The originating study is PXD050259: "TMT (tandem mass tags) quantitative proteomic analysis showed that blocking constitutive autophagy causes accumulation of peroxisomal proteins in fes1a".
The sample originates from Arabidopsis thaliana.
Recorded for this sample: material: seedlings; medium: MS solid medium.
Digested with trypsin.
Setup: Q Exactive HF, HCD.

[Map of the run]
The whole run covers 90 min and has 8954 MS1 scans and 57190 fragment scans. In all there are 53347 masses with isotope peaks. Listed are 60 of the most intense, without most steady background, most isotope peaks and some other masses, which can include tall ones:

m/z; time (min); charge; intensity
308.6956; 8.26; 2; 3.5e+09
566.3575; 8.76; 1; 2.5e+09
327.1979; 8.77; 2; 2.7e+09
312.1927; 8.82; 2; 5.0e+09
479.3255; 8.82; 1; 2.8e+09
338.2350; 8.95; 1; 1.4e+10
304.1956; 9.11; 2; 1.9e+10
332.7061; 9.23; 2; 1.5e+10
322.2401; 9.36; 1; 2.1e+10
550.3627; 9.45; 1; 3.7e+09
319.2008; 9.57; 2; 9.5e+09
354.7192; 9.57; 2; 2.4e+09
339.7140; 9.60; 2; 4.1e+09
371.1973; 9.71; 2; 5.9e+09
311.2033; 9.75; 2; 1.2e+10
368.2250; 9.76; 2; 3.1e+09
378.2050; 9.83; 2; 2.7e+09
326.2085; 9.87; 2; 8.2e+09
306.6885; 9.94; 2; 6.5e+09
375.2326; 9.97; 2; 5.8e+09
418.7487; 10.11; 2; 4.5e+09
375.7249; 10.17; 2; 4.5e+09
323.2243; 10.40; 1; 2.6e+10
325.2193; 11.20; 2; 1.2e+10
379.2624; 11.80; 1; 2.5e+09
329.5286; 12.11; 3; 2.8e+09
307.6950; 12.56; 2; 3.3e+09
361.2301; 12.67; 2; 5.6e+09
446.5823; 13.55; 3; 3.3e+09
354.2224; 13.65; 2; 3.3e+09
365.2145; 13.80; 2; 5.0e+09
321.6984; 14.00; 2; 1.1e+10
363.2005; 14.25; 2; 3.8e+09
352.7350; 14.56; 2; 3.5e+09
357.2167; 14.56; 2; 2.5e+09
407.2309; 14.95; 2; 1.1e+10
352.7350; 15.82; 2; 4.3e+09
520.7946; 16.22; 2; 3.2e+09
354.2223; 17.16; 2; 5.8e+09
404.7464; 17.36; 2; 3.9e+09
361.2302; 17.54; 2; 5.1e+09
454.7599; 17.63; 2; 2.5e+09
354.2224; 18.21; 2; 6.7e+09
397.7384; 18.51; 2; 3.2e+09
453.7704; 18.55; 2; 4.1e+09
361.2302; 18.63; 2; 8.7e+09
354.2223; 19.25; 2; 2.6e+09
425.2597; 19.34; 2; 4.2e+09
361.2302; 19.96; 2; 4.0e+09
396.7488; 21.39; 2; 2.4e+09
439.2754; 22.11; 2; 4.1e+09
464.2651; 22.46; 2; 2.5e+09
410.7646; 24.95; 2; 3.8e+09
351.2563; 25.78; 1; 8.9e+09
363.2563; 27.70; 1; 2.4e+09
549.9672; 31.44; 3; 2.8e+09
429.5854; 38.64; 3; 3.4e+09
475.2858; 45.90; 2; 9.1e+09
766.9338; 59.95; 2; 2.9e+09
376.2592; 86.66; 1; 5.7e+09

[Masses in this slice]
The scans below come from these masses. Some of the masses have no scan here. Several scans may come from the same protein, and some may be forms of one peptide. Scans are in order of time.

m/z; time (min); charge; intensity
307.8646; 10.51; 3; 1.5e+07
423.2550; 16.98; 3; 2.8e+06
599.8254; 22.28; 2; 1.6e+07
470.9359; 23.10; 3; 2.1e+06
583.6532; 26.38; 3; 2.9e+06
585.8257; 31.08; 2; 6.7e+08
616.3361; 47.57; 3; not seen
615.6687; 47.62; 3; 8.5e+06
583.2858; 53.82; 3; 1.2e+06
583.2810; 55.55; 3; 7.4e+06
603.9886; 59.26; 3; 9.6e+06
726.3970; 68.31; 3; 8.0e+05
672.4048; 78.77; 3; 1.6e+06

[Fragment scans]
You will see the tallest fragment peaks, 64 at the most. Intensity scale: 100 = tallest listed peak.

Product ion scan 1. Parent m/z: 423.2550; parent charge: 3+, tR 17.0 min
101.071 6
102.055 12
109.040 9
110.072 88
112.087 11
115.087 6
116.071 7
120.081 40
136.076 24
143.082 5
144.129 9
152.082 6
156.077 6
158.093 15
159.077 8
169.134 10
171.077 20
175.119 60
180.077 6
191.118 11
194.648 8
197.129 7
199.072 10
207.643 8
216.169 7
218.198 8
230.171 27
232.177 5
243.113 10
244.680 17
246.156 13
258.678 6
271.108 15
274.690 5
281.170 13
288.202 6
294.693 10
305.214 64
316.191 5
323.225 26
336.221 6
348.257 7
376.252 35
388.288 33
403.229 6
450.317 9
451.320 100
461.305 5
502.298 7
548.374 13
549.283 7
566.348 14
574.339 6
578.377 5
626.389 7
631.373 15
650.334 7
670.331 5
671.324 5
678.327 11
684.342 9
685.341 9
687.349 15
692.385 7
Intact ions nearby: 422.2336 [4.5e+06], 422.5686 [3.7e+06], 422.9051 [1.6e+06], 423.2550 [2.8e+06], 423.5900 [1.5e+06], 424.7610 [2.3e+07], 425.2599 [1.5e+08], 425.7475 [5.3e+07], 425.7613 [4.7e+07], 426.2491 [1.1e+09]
First choice: [TMTpro]-AASPEGK[TMTpro]
Certainty: 25%
Other possibilities: -
Annotated peaks:
101.071 6 none
102.055 12 imm. E
109.040 9 none
110.072 88 none
112.087 11 none
115.087 6 none
116.071 7 none
120.081 40 none
136.076 24 none
143.082 5 none
144.129 9 none
152.082 6 none
156.077 6 none
158.093 15 none
159.077 8 none
169.134 10 none
171.077 20 none
175.119 60 none
180.077 6 none
191.118 11 none
194.648 8 none
197.129 7 none
199.072 10 none
207.643 8 none
216.169 7 none
218.198 8 none
230.171 27 none
232.177 5 none
243.113 10 none
244.680 17 none
246.156 13 y2-17^2
258.678 6 none
271.108 15 none
274.690 5 none
281.170 13 none
288.202 6 none
294.693 10 none
305.214 64 intact tag
316.191 5 none
323.225 26 none
336.221 6 none
348.257 7 a1
376.252 35 b1
388.288 33 none
403.229 6 none
450.317 9 none
451.320 100 y1
461.305 5 none
502.298 7 none
548.374 13 none
549.283 7 none
566.348 14 none
574.339 6 none
578.377 5 none
626.389 7 none
631.373 15 b4
650.334 7 none
670.331 5 none
671.324 5 none
678.327 11 none
684.342 9 none
685.341 9 none
687.349 15 none
692.385 7 none

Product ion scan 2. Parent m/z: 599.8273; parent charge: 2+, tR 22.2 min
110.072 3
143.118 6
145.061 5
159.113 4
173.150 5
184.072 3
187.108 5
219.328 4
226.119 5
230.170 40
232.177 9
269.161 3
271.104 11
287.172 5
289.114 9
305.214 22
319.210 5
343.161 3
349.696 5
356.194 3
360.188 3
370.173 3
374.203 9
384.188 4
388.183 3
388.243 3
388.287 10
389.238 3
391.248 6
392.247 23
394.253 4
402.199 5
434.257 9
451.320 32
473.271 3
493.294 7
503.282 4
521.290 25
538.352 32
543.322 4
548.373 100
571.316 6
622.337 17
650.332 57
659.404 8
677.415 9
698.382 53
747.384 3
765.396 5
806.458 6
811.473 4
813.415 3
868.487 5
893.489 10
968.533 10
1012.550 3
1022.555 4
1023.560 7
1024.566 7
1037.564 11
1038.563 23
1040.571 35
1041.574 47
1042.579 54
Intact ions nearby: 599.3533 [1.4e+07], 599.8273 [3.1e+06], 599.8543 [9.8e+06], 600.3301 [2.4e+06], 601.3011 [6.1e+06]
First choice: VSGSGIC[Carbamidomethyl]SK[TMTpro]
Certainty: 99%
Other possibilities: -
Annotated peaks:
110.072 3 none
143.118 6 none
145.061 5 none
159.113 4 a2
173.150 5 none
184.072 3 none
187.108 5 b2
219.328 4 none
226.119 5 b3-18
230.170 40 none
232.177 9 none
269.161 3 none
271.104 11 none
287.172 5 none
289.114 9 none
305.214 22 intact tag
319.210 5 none
343.161 3 none
349.696 5 none
356.194 3 none
360.188 3 a5
370.173 3 b5-18
374.203 9 none
384.188 4 none
388.183 3 b5
388.243 3 none
388.287 10 none
389.238 3 none
391.248 6 none
392.247 23 none
394.253 4 none
402.199 5 none
434.257 9 none
451.320 32 y1
473.271 3 none
493.294 7 none
503.282 4 none
521.290 25 none
538.352 32 y2
543.322 4 none
548.373 100 none
571.316 6 none
622.337 17 none
650.332 57 none
659.404 8 none
677.415 9 none
698.382 53 y3
747.384 3 none
765.396 5 none
806.458 6 none
811.473 4 y4
813.415 3 none
868.487 5 y5
893.489 10 none
968.533 10 none
1012.550 3 y7
1022.555 4 none
1023.560 7 none
1024.566 7 none
1037.564 11 none
1038.563 23 none
1040.571 35 none
1041.574 47 none
1042.579 54 none

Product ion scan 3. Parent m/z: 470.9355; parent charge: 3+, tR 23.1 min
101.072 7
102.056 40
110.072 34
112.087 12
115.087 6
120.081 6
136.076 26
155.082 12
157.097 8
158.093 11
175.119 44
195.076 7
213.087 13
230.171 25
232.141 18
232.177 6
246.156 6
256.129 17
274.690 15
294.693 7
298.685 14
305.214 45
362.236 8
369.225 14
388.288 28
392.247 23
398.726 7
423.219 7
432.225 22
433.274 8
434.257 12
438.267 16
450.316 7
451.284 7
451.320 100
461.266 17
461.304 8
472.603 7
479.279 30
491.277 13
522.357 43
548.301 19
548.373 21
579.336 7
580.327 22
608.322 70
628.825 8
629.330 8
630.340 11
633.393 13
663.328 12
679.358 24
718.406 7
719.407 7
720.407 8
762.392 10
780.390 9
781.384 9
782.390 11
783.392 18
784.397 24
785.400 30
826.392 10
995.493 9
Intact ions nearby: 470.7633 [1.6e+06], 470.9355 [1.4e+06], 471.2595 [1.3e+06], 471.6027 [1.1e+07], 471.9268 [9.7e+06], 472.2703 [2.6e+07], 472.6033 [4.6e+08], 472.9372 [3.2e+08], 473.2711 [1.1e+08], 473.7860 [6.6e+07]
First choice: [TMTpro]-GEGDQAPK[TMTpro] at M+1
Certainty: 99%
Other possibilities: -
Annotated peaks:
101.072 7 imm. Q
102.056 40 imm. E
110.072 34 none
112.087 12 none
115.087 6 none
120.081 6 none
136.076 26 none
155.082 12 none
157.097 8 none
158.093 11 none
175.119 44 none
195.076 7 none
213.087 13 none
230.171 25 none
232.141 18 none
232.177 6 none
246.156 6 none
256.129 17 none
274.690 15 y2^2
294.693 7 none
298.685 14 none
305.214 45 intact tag
362.236 8 b1
369.225 14 none
388.288 28 none
392.247 23 none
398.726 7 none
423.219 7 none
432.225 22 none
433.274 8 none
434.257 12 none
438.267 16 none
450.316 7 none
451.284 7 none
451.320 100 y1
461.266 17 none
461.304 8 none
472.603 7 none
479.279 30 none
491.277 13 b2
522.357 43 none
548.301 19 b3
548.373 21 y2
579.336 7 none
580.327 22 none
608.322 70 none
628.825 8 none
629.330 8 none
630.340 11 none
633.393 13 none
663.328 12 b4
679.358 24 none
718.406 7 none
719.407 7 none
720.407 8 none
762.392 10 none
780.390 9 none
781.384 9 none
782.390 11 none
783.392 18 none
784.397 24 none
785.400 30 none
826.392 10 none
995.493 9 none

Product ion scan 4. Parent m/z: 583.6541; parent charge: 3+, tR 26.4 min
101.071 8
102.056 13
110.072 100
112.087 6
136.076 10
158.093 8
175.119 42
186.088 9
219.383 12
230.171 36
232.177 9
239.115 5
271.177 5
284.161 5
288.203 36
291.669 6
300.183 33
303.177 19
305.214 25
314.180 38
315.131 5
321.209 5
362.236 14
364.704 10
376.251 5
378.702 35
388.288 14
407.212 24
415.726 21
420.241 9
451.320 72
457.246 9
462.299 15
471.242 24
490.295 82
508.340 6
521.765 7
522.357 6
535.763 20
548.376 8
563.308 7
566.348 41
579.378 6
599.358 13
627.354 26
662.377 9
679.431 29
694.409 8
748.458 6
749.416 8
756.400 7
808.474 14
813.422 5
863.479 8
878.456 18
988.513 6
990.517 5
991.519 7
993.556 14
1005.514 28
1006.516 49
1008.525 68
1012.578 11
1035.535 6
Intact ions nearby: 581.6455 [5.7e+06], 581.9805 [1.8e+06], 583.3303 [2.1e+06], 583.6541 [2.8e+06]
First choice: [TMTpro]-GQHEGQELDK[TMTpro]
Certainty: 99%
Other possibilities: -
Annotated peaks:
101.071 8 imm. Q
102.056 13 imm. E
110.072 100 imm. H
112.087 6 none
136.076 10 none
158.093 8 internal-GQ-28
175.119 42 none
186.088 9 internal-GQ
219.383 12 none
230.171 36 none
232.177 9 none
239.115 5 none
271.177 5 none
284.161 5 none
288.203 36 none
291.669 6 none
300.183 33 none
303.177 19 none
305.214 25 intact tag
314.180 38 b3^2
315.131 5 internal-EGQ
321.209 5 none
362.236 14 b1
364.704 10 none
376.251 5 none
378.702 35 b4^2
388.288 14 none
407.212 24 b5^2
415.726 21 none
420.241 9 none
451.320 72 y1
457.246 9 none
462.299 15 a2
471.242 24 b6^2
490.295 82 b2
508.340 6 none
521.765 7 none
522.357 6 none
535.763 20 b7^2
548.376 8 none
563.308 7 none
566.348 41 y2
579.378 6 none
599.358 13 a3
627.354 26 b3
662.377 9 none
679.431 29 y3
694.409 8 none
748.458 6 none
749.416 8 none
756.400 7 b4
808.474 14 y4
813.422 5 b5
863.479 8 none
878.456 18 none
988.513 6 none
990.517 5 none
991.519 7 none
993.556 14 y6
1005.514 28 none
1006.516 49 none
1008.525 68 none
1012.578 11 none
1035.535 6 none

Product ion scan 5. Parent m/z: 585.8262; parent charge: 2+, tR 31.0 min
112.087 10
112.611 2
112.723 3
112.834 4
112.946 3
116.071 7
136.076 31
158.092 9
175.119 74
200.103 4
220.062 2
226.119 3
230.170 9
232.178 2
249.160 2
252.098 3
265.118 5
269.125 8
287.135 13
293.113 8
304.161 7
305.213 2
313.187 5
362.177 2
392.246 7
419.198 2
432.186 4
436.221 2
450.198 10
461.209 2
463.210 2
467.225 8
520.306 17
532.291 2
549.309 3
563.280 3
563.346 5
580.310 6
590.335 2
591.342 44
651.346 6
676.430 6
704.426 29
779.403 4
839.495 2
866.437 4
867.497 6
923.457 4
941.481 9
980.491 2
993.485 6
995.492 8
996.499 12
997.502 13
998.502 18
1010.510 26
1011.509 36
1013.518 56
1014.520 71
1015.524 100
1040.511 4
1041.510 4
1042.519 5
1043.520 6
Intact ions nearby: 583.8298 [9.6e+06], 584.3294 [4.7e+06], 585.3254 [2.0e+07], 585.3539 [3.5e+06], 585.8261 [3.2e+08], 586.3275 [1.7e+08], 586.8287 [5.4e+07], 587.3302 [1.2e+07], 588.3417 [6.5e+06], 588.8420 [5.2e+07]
First choice: [TMTpro]-SQALYER
Certainty: 99%
Other possibilities: -
Annotated peaks:
112.087 10 imm. R-17
112.611 2 none
112.723 3 none
112.834 4 none
112.946 3 none
116.071 7 none
136.076 31 imm. Y
158.092 9 y1-17
175.119 74 y1
200.103 4 none
220.062 2 none
226.119 3 none
230.170 9 none
232.178 2 none
249.160 2 none
252.098 3 none
265.118 5 none
269.125 8 none
287.135 13 y2-17
293.113 8 none
304.161 7 y2
305.213 2 intact tag
313.187 5 internal-QAL
362.177 2 none
392.246 7 b1
419.198 2 none
432.186 4 none
436.221 2 none
450.198 10 y3-17
461.209 2 none
463.210 2 none
467.225 8 y3
520.306 17 b2
532.291 2 none
549.309 3 none
563.280 3 y4-17
563.346 5 a3
580.310 6 y4
590.335 2 none
591.342 44 b3
651.346 6 y5
676.430 6 a4
704.426 29 b4
779.403 4 y6
839.495 2 a5
866.437 4 none
867.497 6 b5
923.457 4 none
941.481 9 none
980.491 2 none
993.485 6 none
995.492 8 none
996.499 12 none
997.502 13 none
998.502 18 none
1010.510 26 none
1011.509 36 none
1013.518 56 none
1014.520 71 none
1015.524 100 none
1040.511 4 none
1041.510 4 none
1042.519 5 none
1043.520 6 none

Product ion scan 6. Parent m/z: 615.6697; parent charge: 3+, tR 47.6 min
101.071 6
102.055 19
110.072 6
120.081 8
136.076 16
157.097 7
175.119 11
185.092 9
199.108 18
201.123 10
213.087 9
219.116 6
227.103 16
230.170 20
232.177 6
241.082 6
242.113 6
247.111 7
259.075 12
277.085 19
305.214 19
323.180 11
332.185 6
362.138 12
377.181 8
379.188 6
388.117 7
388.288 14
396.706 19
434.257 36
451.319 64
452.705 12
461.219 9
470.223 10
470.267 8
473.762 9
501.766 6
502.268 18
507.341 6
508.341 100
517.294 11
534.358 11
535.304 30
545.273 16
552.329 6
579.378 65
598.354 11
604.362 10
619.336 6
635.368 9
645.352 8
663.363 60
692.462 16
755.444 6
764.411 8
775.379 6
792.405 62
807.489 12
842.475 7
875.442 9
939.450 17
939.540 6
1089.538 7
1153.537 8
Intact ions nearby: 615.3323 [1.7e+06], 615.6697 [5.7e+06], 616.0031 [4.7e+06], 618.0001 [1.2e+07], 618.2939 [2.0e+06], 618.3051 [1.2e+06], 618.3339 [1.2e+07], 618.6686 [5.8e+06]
First choice: [TMTpro]-ETQEM[Oxidation]VDLAGK[TMTpro]
Certainty: 99%
Other possibilities: -
Annotated peaks:
101.071 6 imm. Q
102.055 19 imm. E
110.072 6 none
120.081 8 none
136.076 16 none
157.097 7 none
175.119 11 none
185.092 9 none
199.108 18 none
201.123 10 none
213.087 9 none
219.116 6 internal-M[Oxidation]V-28
227.103 16 none
230.170 20 none
232.177 6 none
241.082 6 none
242.113 6 none
247.111 7 internal-M[Oxidation]V
259.075 12 internal-EM[Oxidation]-18
277.085 19 internal-EM[Oxidation]
305.214 19 intact tag
323.180 11 none
332.185 6 none
362.138 12 internal-M[Oxidation]VD
377.181 8 none
379.188 6 none
388.117 7 none
388.288 14 none
396.706 19 none
434.257 36 b1
451.319 64 y1
452.705 12 none
461.219 9 none
470.223 10 none
470.267 8 none
473.762 9 none
501.766 6 none
502.268 18 none
507.341 6 none
508.341 100 y2
517.294 11 b2-18
534.358 11 none
535.304 30 b2
545.273 16 none
552.329 6 none
579.378 65 y3
598.354 11 none
604.362 10 none
619.336 6 none
635.368 9 a3
645.352 8 b3-18
663.363 60 b3
692.462 16 y4
755.444 6 none
764.411 8 a4
775.379 6 b4-17
792.405 62 b4
807.489 12 y5
842.475 7 none
875.442 9 b5-64
939.450 17 none
939.540 6 none
1089.538 7 b7-64
1153.537 8 b7

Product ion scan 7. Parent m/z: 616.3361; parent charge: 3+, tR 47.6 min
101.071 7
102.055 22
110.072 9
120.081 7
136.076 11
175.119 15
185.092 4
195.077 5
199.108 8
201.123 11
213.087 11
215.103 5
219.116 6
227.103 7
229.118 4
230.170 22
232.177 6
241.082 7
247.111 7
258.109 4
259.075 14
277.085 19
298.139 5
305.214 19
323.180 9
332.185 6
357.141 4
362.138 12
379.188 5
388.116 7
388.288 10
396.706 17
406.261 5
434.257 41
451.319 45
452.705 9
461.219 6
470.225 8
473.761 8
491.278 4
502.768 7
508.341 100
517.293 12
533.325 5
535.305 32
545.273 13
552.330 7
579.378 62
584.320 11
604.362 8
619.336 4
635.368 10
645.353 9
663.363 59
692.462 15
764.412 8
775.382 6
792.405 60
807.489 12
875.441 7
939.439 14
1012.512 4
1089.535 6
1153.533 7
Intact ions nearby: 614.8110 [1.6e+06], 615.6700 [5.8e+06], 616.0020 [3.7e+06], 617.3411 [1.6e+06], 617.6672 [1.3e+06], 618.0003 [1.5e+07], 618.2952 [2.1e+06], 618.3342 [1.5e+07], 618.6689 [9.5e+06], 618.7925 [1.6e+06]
First choice: [TMTpro]-ETQEM[Oxidation]VDLAGK[TMTpro] at M+2
Certainty: 99%
Other possibilities: -
Annotated peaks:
101.071 7 imm. Q
102.055 22 imm. E
110.072 9 none
120.081 7 none
136.076 11 none
175.119 15 none
185.092 4 none
195.077 5 none
199.108 8 none
201.123 11 internal-DL-28
213.087 11 none
215.103 5 internal-VD
219.116 6 internal-M[Oxidation]V-28
227.103 7 none
229.118 4 internal-DL
230.170 22 none
232.177 6 none
241.082 7 none
247.111 7 internal-M[Oxidation]V
258.109 4 internal-QE
259.075 14 internal-EM[Oxidation]-18
277.085 19 internal-EM[Oxidation]
298.139 5 none
305.214 19 intact tag
323.180 9 none
332.185 6 none
357.141 4 none
362.138 12 internal-M[Oxidation]VD
379.188 5 none
388.116 7 none
388.288 10 none
396.706 17 none
406.261 5 a1
434.257 41 b1
451.319 45 y1
452.705 9 none
461.219 6 none
470.225 8 none
473.761 8 none
491.278 4 none
502.768 7 none
508.341 100 y2
517.293 12 b2-18
533.325 5 none
535.305 32 b2
545.273 13 none
552.330 7 none
579.378 62 y3
584.320 11 none
604.362 8 none
619.336 4 none
635.368 10 a3
645.353 9 b3-18
663.363 59 b3
692.462 15 y4
764.412 8 a4
775.382 6 b4-17
792.405 60 b4
807.489 12 y5
875.441 7 b5-64
939.439 14 b5
1012.512 4 none
1089.535 6 b7-64
1153.533 7 b7

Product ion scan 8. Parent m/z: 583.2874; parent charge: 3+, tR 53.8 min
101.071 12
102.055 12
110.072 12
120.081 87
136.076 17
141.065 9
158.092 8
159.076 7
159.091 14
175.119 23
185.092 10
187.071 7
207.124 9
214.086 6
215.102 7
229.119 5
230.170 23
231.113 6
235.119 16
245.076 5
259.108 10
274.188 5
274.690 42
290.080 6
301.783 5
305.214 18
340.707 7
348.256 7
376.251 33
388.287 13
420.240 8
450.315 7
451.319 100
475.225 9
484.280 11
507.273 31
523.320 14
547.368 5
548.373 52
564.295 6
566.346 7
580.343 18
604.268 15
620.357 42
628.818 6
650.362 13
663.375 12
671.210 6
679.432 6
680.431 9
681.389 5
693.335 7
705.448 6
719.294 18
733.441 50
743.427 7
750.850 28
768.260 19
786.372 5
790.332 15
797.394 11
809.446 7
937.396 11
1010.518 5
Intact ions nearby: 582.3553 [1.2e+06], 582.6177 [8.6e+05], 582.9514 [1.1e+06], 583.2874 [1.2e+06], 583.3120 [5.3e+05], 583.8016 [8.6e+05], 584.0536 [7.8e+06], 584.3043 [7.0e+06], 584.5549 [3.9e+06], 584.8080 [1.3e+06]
First choice: [TMTpro]-AFGTQFADENGER at M+2
Certainty: 99%
Other possibilities: -
Annotated peaks:
101.071 12 imm. Q
102.055 12 imm. E
110.072 12 none
120.081 87 imm. F
136.076 17 none
141.065 9 none
158.092 8 y1-17
159.076 7 none
159.091 14 none
175.119 23 y1
185.092 10 none
187.071 7 none
207.124 9 none
214.086 6 none
215.102 7 none
229.119 5 none
230.170 23 none
231.113 6 none
235.119 16 none
245.076 5 none
259.108 10 none
274.188 5 none
274.690 42 none
290.080 6 none
301.783 5 none
305.214 18 intact tag
340.707 7 none
348.256 7 a1
376.251 33 b1
388.287 13 none
420.240 8 none
450.315 7 none
451.319 100 none
475.225 9 y4
484.280 11 none
507.273 31 none
523.320 14 b2
547.368 5 none
548.373 52 none
564.295 6 none
566.346 7 none
580.343 18 b3
604.268 15 y5
620.357 42 none
628.818 6 none
650.362 13 none
663.375 12 b4-18
671.210 6 none
679.432 6 none
680.431 9 none
681.389 5 b4
693.335 7 none
705.448 6 none
719.294 18 y6
733.441 50 none
743.427 7 none
750.850 28 none
768.260 19 none
786.372 5 none
790.332 15 y7
797.394 11 none
809.446 7 b5
937.396 11 y8
1010.518 5 b7-17

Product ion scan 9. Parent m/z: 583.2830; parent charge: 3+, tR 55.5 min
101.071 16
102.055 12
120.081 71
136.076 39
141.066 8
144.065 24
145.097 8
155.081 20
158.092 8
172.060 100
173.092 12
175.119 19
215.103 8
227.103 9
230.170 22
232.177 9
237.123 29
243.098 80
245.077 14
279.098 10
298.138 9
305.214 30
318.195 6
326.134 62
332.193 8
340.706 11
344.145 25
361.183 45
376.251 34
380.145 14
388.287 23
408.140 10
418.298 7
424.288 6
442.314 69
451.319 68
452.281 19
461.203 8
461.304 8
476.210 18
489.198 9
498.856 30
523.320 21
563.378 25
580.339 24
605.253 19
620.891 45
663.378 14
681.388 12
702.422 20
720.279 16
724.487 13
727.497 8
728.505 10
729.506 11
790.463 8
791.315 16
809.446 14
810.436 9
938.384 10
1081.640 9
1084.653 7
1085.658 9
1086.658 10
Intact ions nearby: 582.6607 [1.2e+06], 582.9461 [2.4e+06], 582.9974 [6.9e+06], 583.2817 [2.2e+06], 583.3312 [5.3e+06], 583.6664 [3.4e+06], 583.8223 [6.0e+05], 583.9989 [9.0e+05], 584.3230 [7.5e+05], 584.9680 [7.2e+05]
First choice: [TMTpro]-AFGTQFADEN[Deamidated]GER at M+1
Certainty: 90%
Other possibilities: -
Annotated peaks:
101.071 16 imm. Q
102.055 12 imm. E
120.081 71 imm. F
136.076 39 none
141.066 8 none
144.065 24 none
145.097 8 none
155.081 20 none
158.092 8 y1-17
172.060 100 none
173.092 12 none
175.119 19 y1
215.103 8 none
227.103 9 none
230.170 22 none
232.177 9 none
237.123 29 none
243.098 80 none
245.077 14 none
279.098 10 none
298.138 9 none
305.214 30 intact tag
318.195 6 none
326.134 62 none
332.193 8 none
340.706 11 none
344.145 25 none
361.183 45 y3
376.251 34 b1
380.145 14 none
388.287 23 none
408.140 10 none
418.298 7 none
424.288 6 none
442.314 69 none
451.319 68 none
452.281 19 none
461.203 8 none
461.304 8 none
476.210 18 y4
489.198 9 none
498.856 30 none
523.320 21 b2
563.378 25 none
580.339 24 b3
605.253 19 y5
620.891 45 none
663.378 14 b4-18
681.388 12 b4
702.422 20 none
720.279 16 y6
724.487 13 none
727.497 8 none
728.505 10 none
729.506 11 none
790.463 8 none
791.315 16 y7
809.446 14 b5
810.436 9 none
938.384 10 y8
1081.640 9 none
1084.653 7 none
1085.658 9 none
1086.658 10 none

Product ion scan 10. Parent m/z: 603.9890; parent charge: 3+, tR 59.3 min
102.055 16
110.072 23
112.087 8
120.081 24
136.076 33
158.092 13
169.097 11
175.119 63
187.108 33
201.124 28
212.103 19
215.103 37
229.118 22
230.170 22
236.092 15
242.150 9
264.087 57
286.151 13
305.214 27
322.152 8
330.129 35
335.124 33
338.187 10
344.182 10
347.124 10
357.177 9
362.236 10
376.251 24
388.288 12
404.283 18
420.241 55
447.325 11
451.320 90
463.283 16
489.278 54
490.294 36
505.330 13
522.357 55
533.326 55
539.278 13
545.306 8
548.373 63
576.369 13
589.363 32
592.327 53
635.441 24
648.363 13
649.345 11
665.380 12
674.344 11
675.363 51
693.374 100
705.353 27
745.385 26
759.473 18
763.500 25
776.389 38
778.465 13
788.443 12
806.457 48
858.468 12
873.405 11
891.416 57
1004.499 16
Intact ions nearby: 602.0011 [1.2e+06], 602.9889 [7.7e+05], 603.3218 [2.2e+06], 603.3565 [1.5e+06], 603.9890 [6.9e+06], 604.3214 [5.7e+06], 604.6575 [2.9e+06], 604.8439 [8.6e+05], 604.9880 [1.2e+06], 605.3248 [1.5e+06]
First choice: [TMTpro]-ASETLLDATDSVQR
Certainty: 99%
Other possibilities: -
Annotated peaks:
102.055 16 imm. E
110.072 23 none
112.087 8 imm. R-17
120.081 24 none
136.076 33 none
158.092 13 y1-17
169.097 11 none
175.119 63 y1
187.108 33 none
201.124 28 none
212.103 19 none
215.103 37 none
229.118 22 none
230.170 22 none
236.092 15 none
242.150 9 none
264.087 57 none
286.151 13 y2-17
305.214 27 intact tag
322.152 8 none
330.129 35 none
335.124 33 none
338.187 10 none
344.182 10 internal-ETL
347.124 10 none
357.177 9 none
362.236 10 none
376.251 24 b1
388.288 12 none
404.283 18 none
420.241 55 none
447.325 11 none
451.320 90 none
463.283 16 b2
489.278 54 y4
490.294 36 none
505.330 13 none
522.357 55 none
533.326 55 none
539.278 13 none
545.306 8 none
548.373 63 none
576.369 13 none
589.363 32 none
592.327 53 b3
635.441 24 none
648.363 13 none
649.345 11 none
665.380 12 a4
674.344 11 y12^2
675.363 51 b4-18
693.374 100 b4
705.353 27 y6
745.385 26 none
759.473 18 none
763.500 25 none
776.389 38 y7
778.465 13 a5
788.443 12 b5-18
806.457 48 b5
858.468 12 none
873.405 11 y8-18
891.416 57 y8
1004.499 16 y9

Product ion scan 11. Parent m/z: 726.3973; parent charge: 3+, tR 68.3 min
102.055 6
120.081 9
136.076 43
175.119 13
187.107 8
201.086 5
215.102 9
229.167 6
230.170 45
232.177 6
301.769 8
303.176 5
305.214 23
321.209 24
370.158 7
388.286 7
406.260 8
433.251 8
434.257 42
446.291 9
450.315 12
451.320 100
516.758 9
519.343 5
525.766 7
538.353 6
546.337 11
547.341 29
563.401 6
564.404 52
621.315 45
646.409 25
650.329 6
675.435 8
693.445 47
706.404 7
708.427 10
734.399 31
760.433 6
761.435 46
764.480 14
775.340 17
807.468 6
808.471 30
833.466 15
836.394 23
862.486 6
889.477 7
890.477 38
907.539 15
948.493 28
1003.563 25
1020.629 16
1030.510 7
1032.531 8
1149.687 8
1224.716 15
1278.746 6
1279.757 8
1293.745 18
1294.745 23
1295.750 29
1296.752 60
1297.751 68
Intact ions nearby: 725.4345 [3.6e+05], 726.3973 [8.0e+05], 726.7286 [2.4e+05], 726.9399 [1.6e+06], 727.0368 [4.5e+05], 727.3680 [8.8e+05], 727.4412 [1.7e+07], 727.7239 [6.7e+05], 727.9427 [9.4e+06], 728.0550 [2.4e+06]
First choice: [TMTpro]-DSNIVDVNSYAELK[TMTpro] at M+2
Certainty: 65%
Other possibilities: [TMTpro]-DSNIVDVN[Deamidated]SYAELK[TMTpro] at M+1, 35%
Either deamidation, or the instrument picked a heavier isotope.
Annotated peaks for the leading candidate:
102.055 6 imm. E
120.081 9 none
136.076 43 imm. Y
175.119 13 none
187.107 8 none
201.086 5 none
215.102 9 none
229.167 6 none
230.170 45 none
232.177 6 none
301.769 8 none
303.176 5 none
305.214 23 intact tag
321.209 24 none
370.158 7 none
388.286 7 none
406.260 8 none
433.251 8 none
434.257 42 none
446.291 9 none
450.315 12 none
451.320 100 y1
516.758 9 none
519.343 5 none
525.766 7 none
538.353 6 none
546.337 11 none
547.341 29 none
563.401 6 none
564.404 52 y2
621.315 45 b3
646.409 25 none
650.329 6 none
675.435 8 y3-18
693.445 47 y3
706.404 7 a4
708.427 10 none
734.399 31 b4
760.433 6 none
761.435 46 none
764.480 14 y4
775.340 17 none
807.468 6 none
808.471 30 none
833.466 15 b5
836.394 23 none
862.486 6 none
889.477 7 none
890.477 38 none
907.539 15 none
948.493 28 b6
1003.563 25 none
1020.629 16 none
1030.510 7 none
1032.531 8 none
1149.687 8 none
1224.716 15 none
1278.746 6 none
1279.757 8 none
1293.745 18 none
1294.745 23 none
1295.750 29 none
1296.752 60 none
1297.751 68 none

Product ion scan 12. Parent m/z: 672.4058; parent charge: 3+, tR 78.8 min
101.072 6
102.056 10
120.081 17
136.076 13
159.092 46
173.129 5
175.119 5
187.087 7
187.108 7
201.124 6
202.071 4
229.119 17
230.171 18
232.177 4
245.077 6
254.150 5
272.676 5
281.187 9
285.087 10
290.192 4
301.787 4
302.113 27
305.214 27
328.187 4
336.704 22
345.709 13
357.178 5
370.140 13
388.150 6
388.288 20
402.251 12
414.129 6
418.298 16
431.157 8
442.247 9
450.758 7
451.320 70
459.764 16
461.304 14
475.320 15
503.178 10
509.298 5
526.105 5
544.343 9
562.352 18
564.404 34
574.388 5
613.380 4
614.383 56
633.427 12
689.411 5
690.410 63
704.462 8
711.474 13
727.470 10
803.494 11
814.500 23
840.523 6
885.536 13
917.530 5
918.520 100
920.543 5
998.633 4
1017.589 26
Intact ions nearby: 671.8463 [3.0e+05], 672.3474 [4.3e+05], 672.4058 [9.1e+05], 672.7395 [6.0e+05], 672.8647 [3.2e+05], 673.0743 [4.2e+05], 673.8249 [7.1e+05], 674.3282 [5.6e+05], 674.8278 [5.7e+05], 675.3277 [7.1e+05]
First choice: [TMTpro]-LGSQLDVLASIK[TMTpro]Y
Certainty: 99%
Other possibilities: -
Annotated peaks:
101.072 6 imm. Q
102.056 10 none
120.081 17 none
136.076 13 imm. Y
159.092 46 none
173.129 5 none
175.119 5 none
187.087 7 none
187.108 7 none
201.124 6 none
202.071 4 none
229.119 17 none
230.171 18 none
232.177 4 none
245.077 6 none
254.150 5 none
272.676 5 none
281.187 9 none
285.087 10 none
290.192 4 none
301.787 4 none
302.113 27 none
305.214 27 intact tag
328.187 4 internal-LDV
336.704 22 none
345.709 13 none
357.178 5 internal-QLD
370.140 13 none
388.150 6 none
388.288 20 none
402.251 12 none
414.129 6 none
418.298 16 b1
431.157 8 none
442.247 9 none
450.758 7 none
451.320 70 none
459.764 16 none
461.304 14 none
475.320 15 b2
503.178 10 none
509.298 5 none
526.105 5 none
544.343 9 b3-18
562.352 18 b3
564.404 34 none
574.388 5 none
613.380 4 none
614.383 56 y2
633.427 12 internal-SIK[TMTpro]
689.411 5 none
690.410 63 b4
704.462 8 internal-ASIK[TMTpro]
711.474 13 none
727.470 10 y3
803.494 11 b5
814.500 23 y4
840.523 6 none
885.536 13 y5
917.530 5 none
918.520 100 b6
920.543 5 none
998.633 4 none
1017.589 26 b7

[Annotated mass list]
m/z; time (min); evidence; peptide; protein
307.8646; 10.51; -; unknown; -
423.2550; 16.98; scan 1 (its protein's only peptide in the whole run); [TMTpro]-AASPEGK[TMTpro] (only a guess); DYAD, if the peptide is right (rests on one peptide)
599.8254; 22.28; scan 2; VSGSGIC[Carbamidomethyl]SK[TMTpro]; RPL13AB (or a close relative)
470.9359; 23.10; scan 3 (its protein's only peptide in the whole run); [TMTpro]-GEGDQAPK[TMTpro] at M+1; SWO1 (rests on one peptide)
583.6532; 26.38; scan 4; [TMTpro]-GQHEGQELDK[TMTpro]; CCZ1B
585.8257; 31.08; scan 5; [TMTpro]-SQALYER; RPL13AB
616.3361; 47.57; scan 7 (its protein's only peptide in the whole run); [TMTpro]-ETQEM[Oxidation]VDLAGK[TMTpro] at M+2; CAD7 (rests on one peptide)
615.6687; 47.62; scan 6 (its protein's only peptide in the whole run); [TMTpro]-ETQEM[Oxidation]VDLAGK[TMTpro]; CAD7 (rests on one peptide)
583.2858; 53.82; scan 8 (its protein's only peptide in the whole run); [TMTpro]-AFGTQFADENGER at M+2; OVA6 (rests on one peptide)
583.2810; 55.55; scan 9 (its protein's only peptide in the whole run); [TMTpro]-AFGTQFADEN[Deamidated]GER at M+1; OVA6 (rests on one peptide)
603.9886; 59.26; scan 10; [TMTpro]-ASETLLDATDSVQR; CCZ1B
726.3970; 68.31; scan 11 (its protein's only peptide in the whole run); [TMTpro]-DSNIVDVNSYAELK[TMTpro] at M+2 (uncertain); OVA6 (rests on one peptide)
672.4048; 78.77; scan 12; [TMTpro]-LGSQLDVLASIK[TMTpro]Y; RPL13AB

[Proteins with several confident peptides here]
- Scans 2, 5 and 12: 3 peptides of Large ribosomal subunit protein uL13y (RPL13AB, Q9LRX8). These scans cover residues 2-10, 169-175 and 194-206 of its 206 residues. 1 of the peptides could also come from a close relative.
- Scans 4 and 10: 2 peptides of Vacuolar fusion protein CCZ1 homolog B (CCZ1B, C0Z274). These scans cover residues 23-32 and 471-484 of its 497 residues.
- Scans 8, 9 and 11: 2 peptides of Proline--tRNA ligase, chloroplastic/mitochondrial (OVA6, Q9FYR6). These scans cover residues 298-310 and 468-481 of its 543 residues.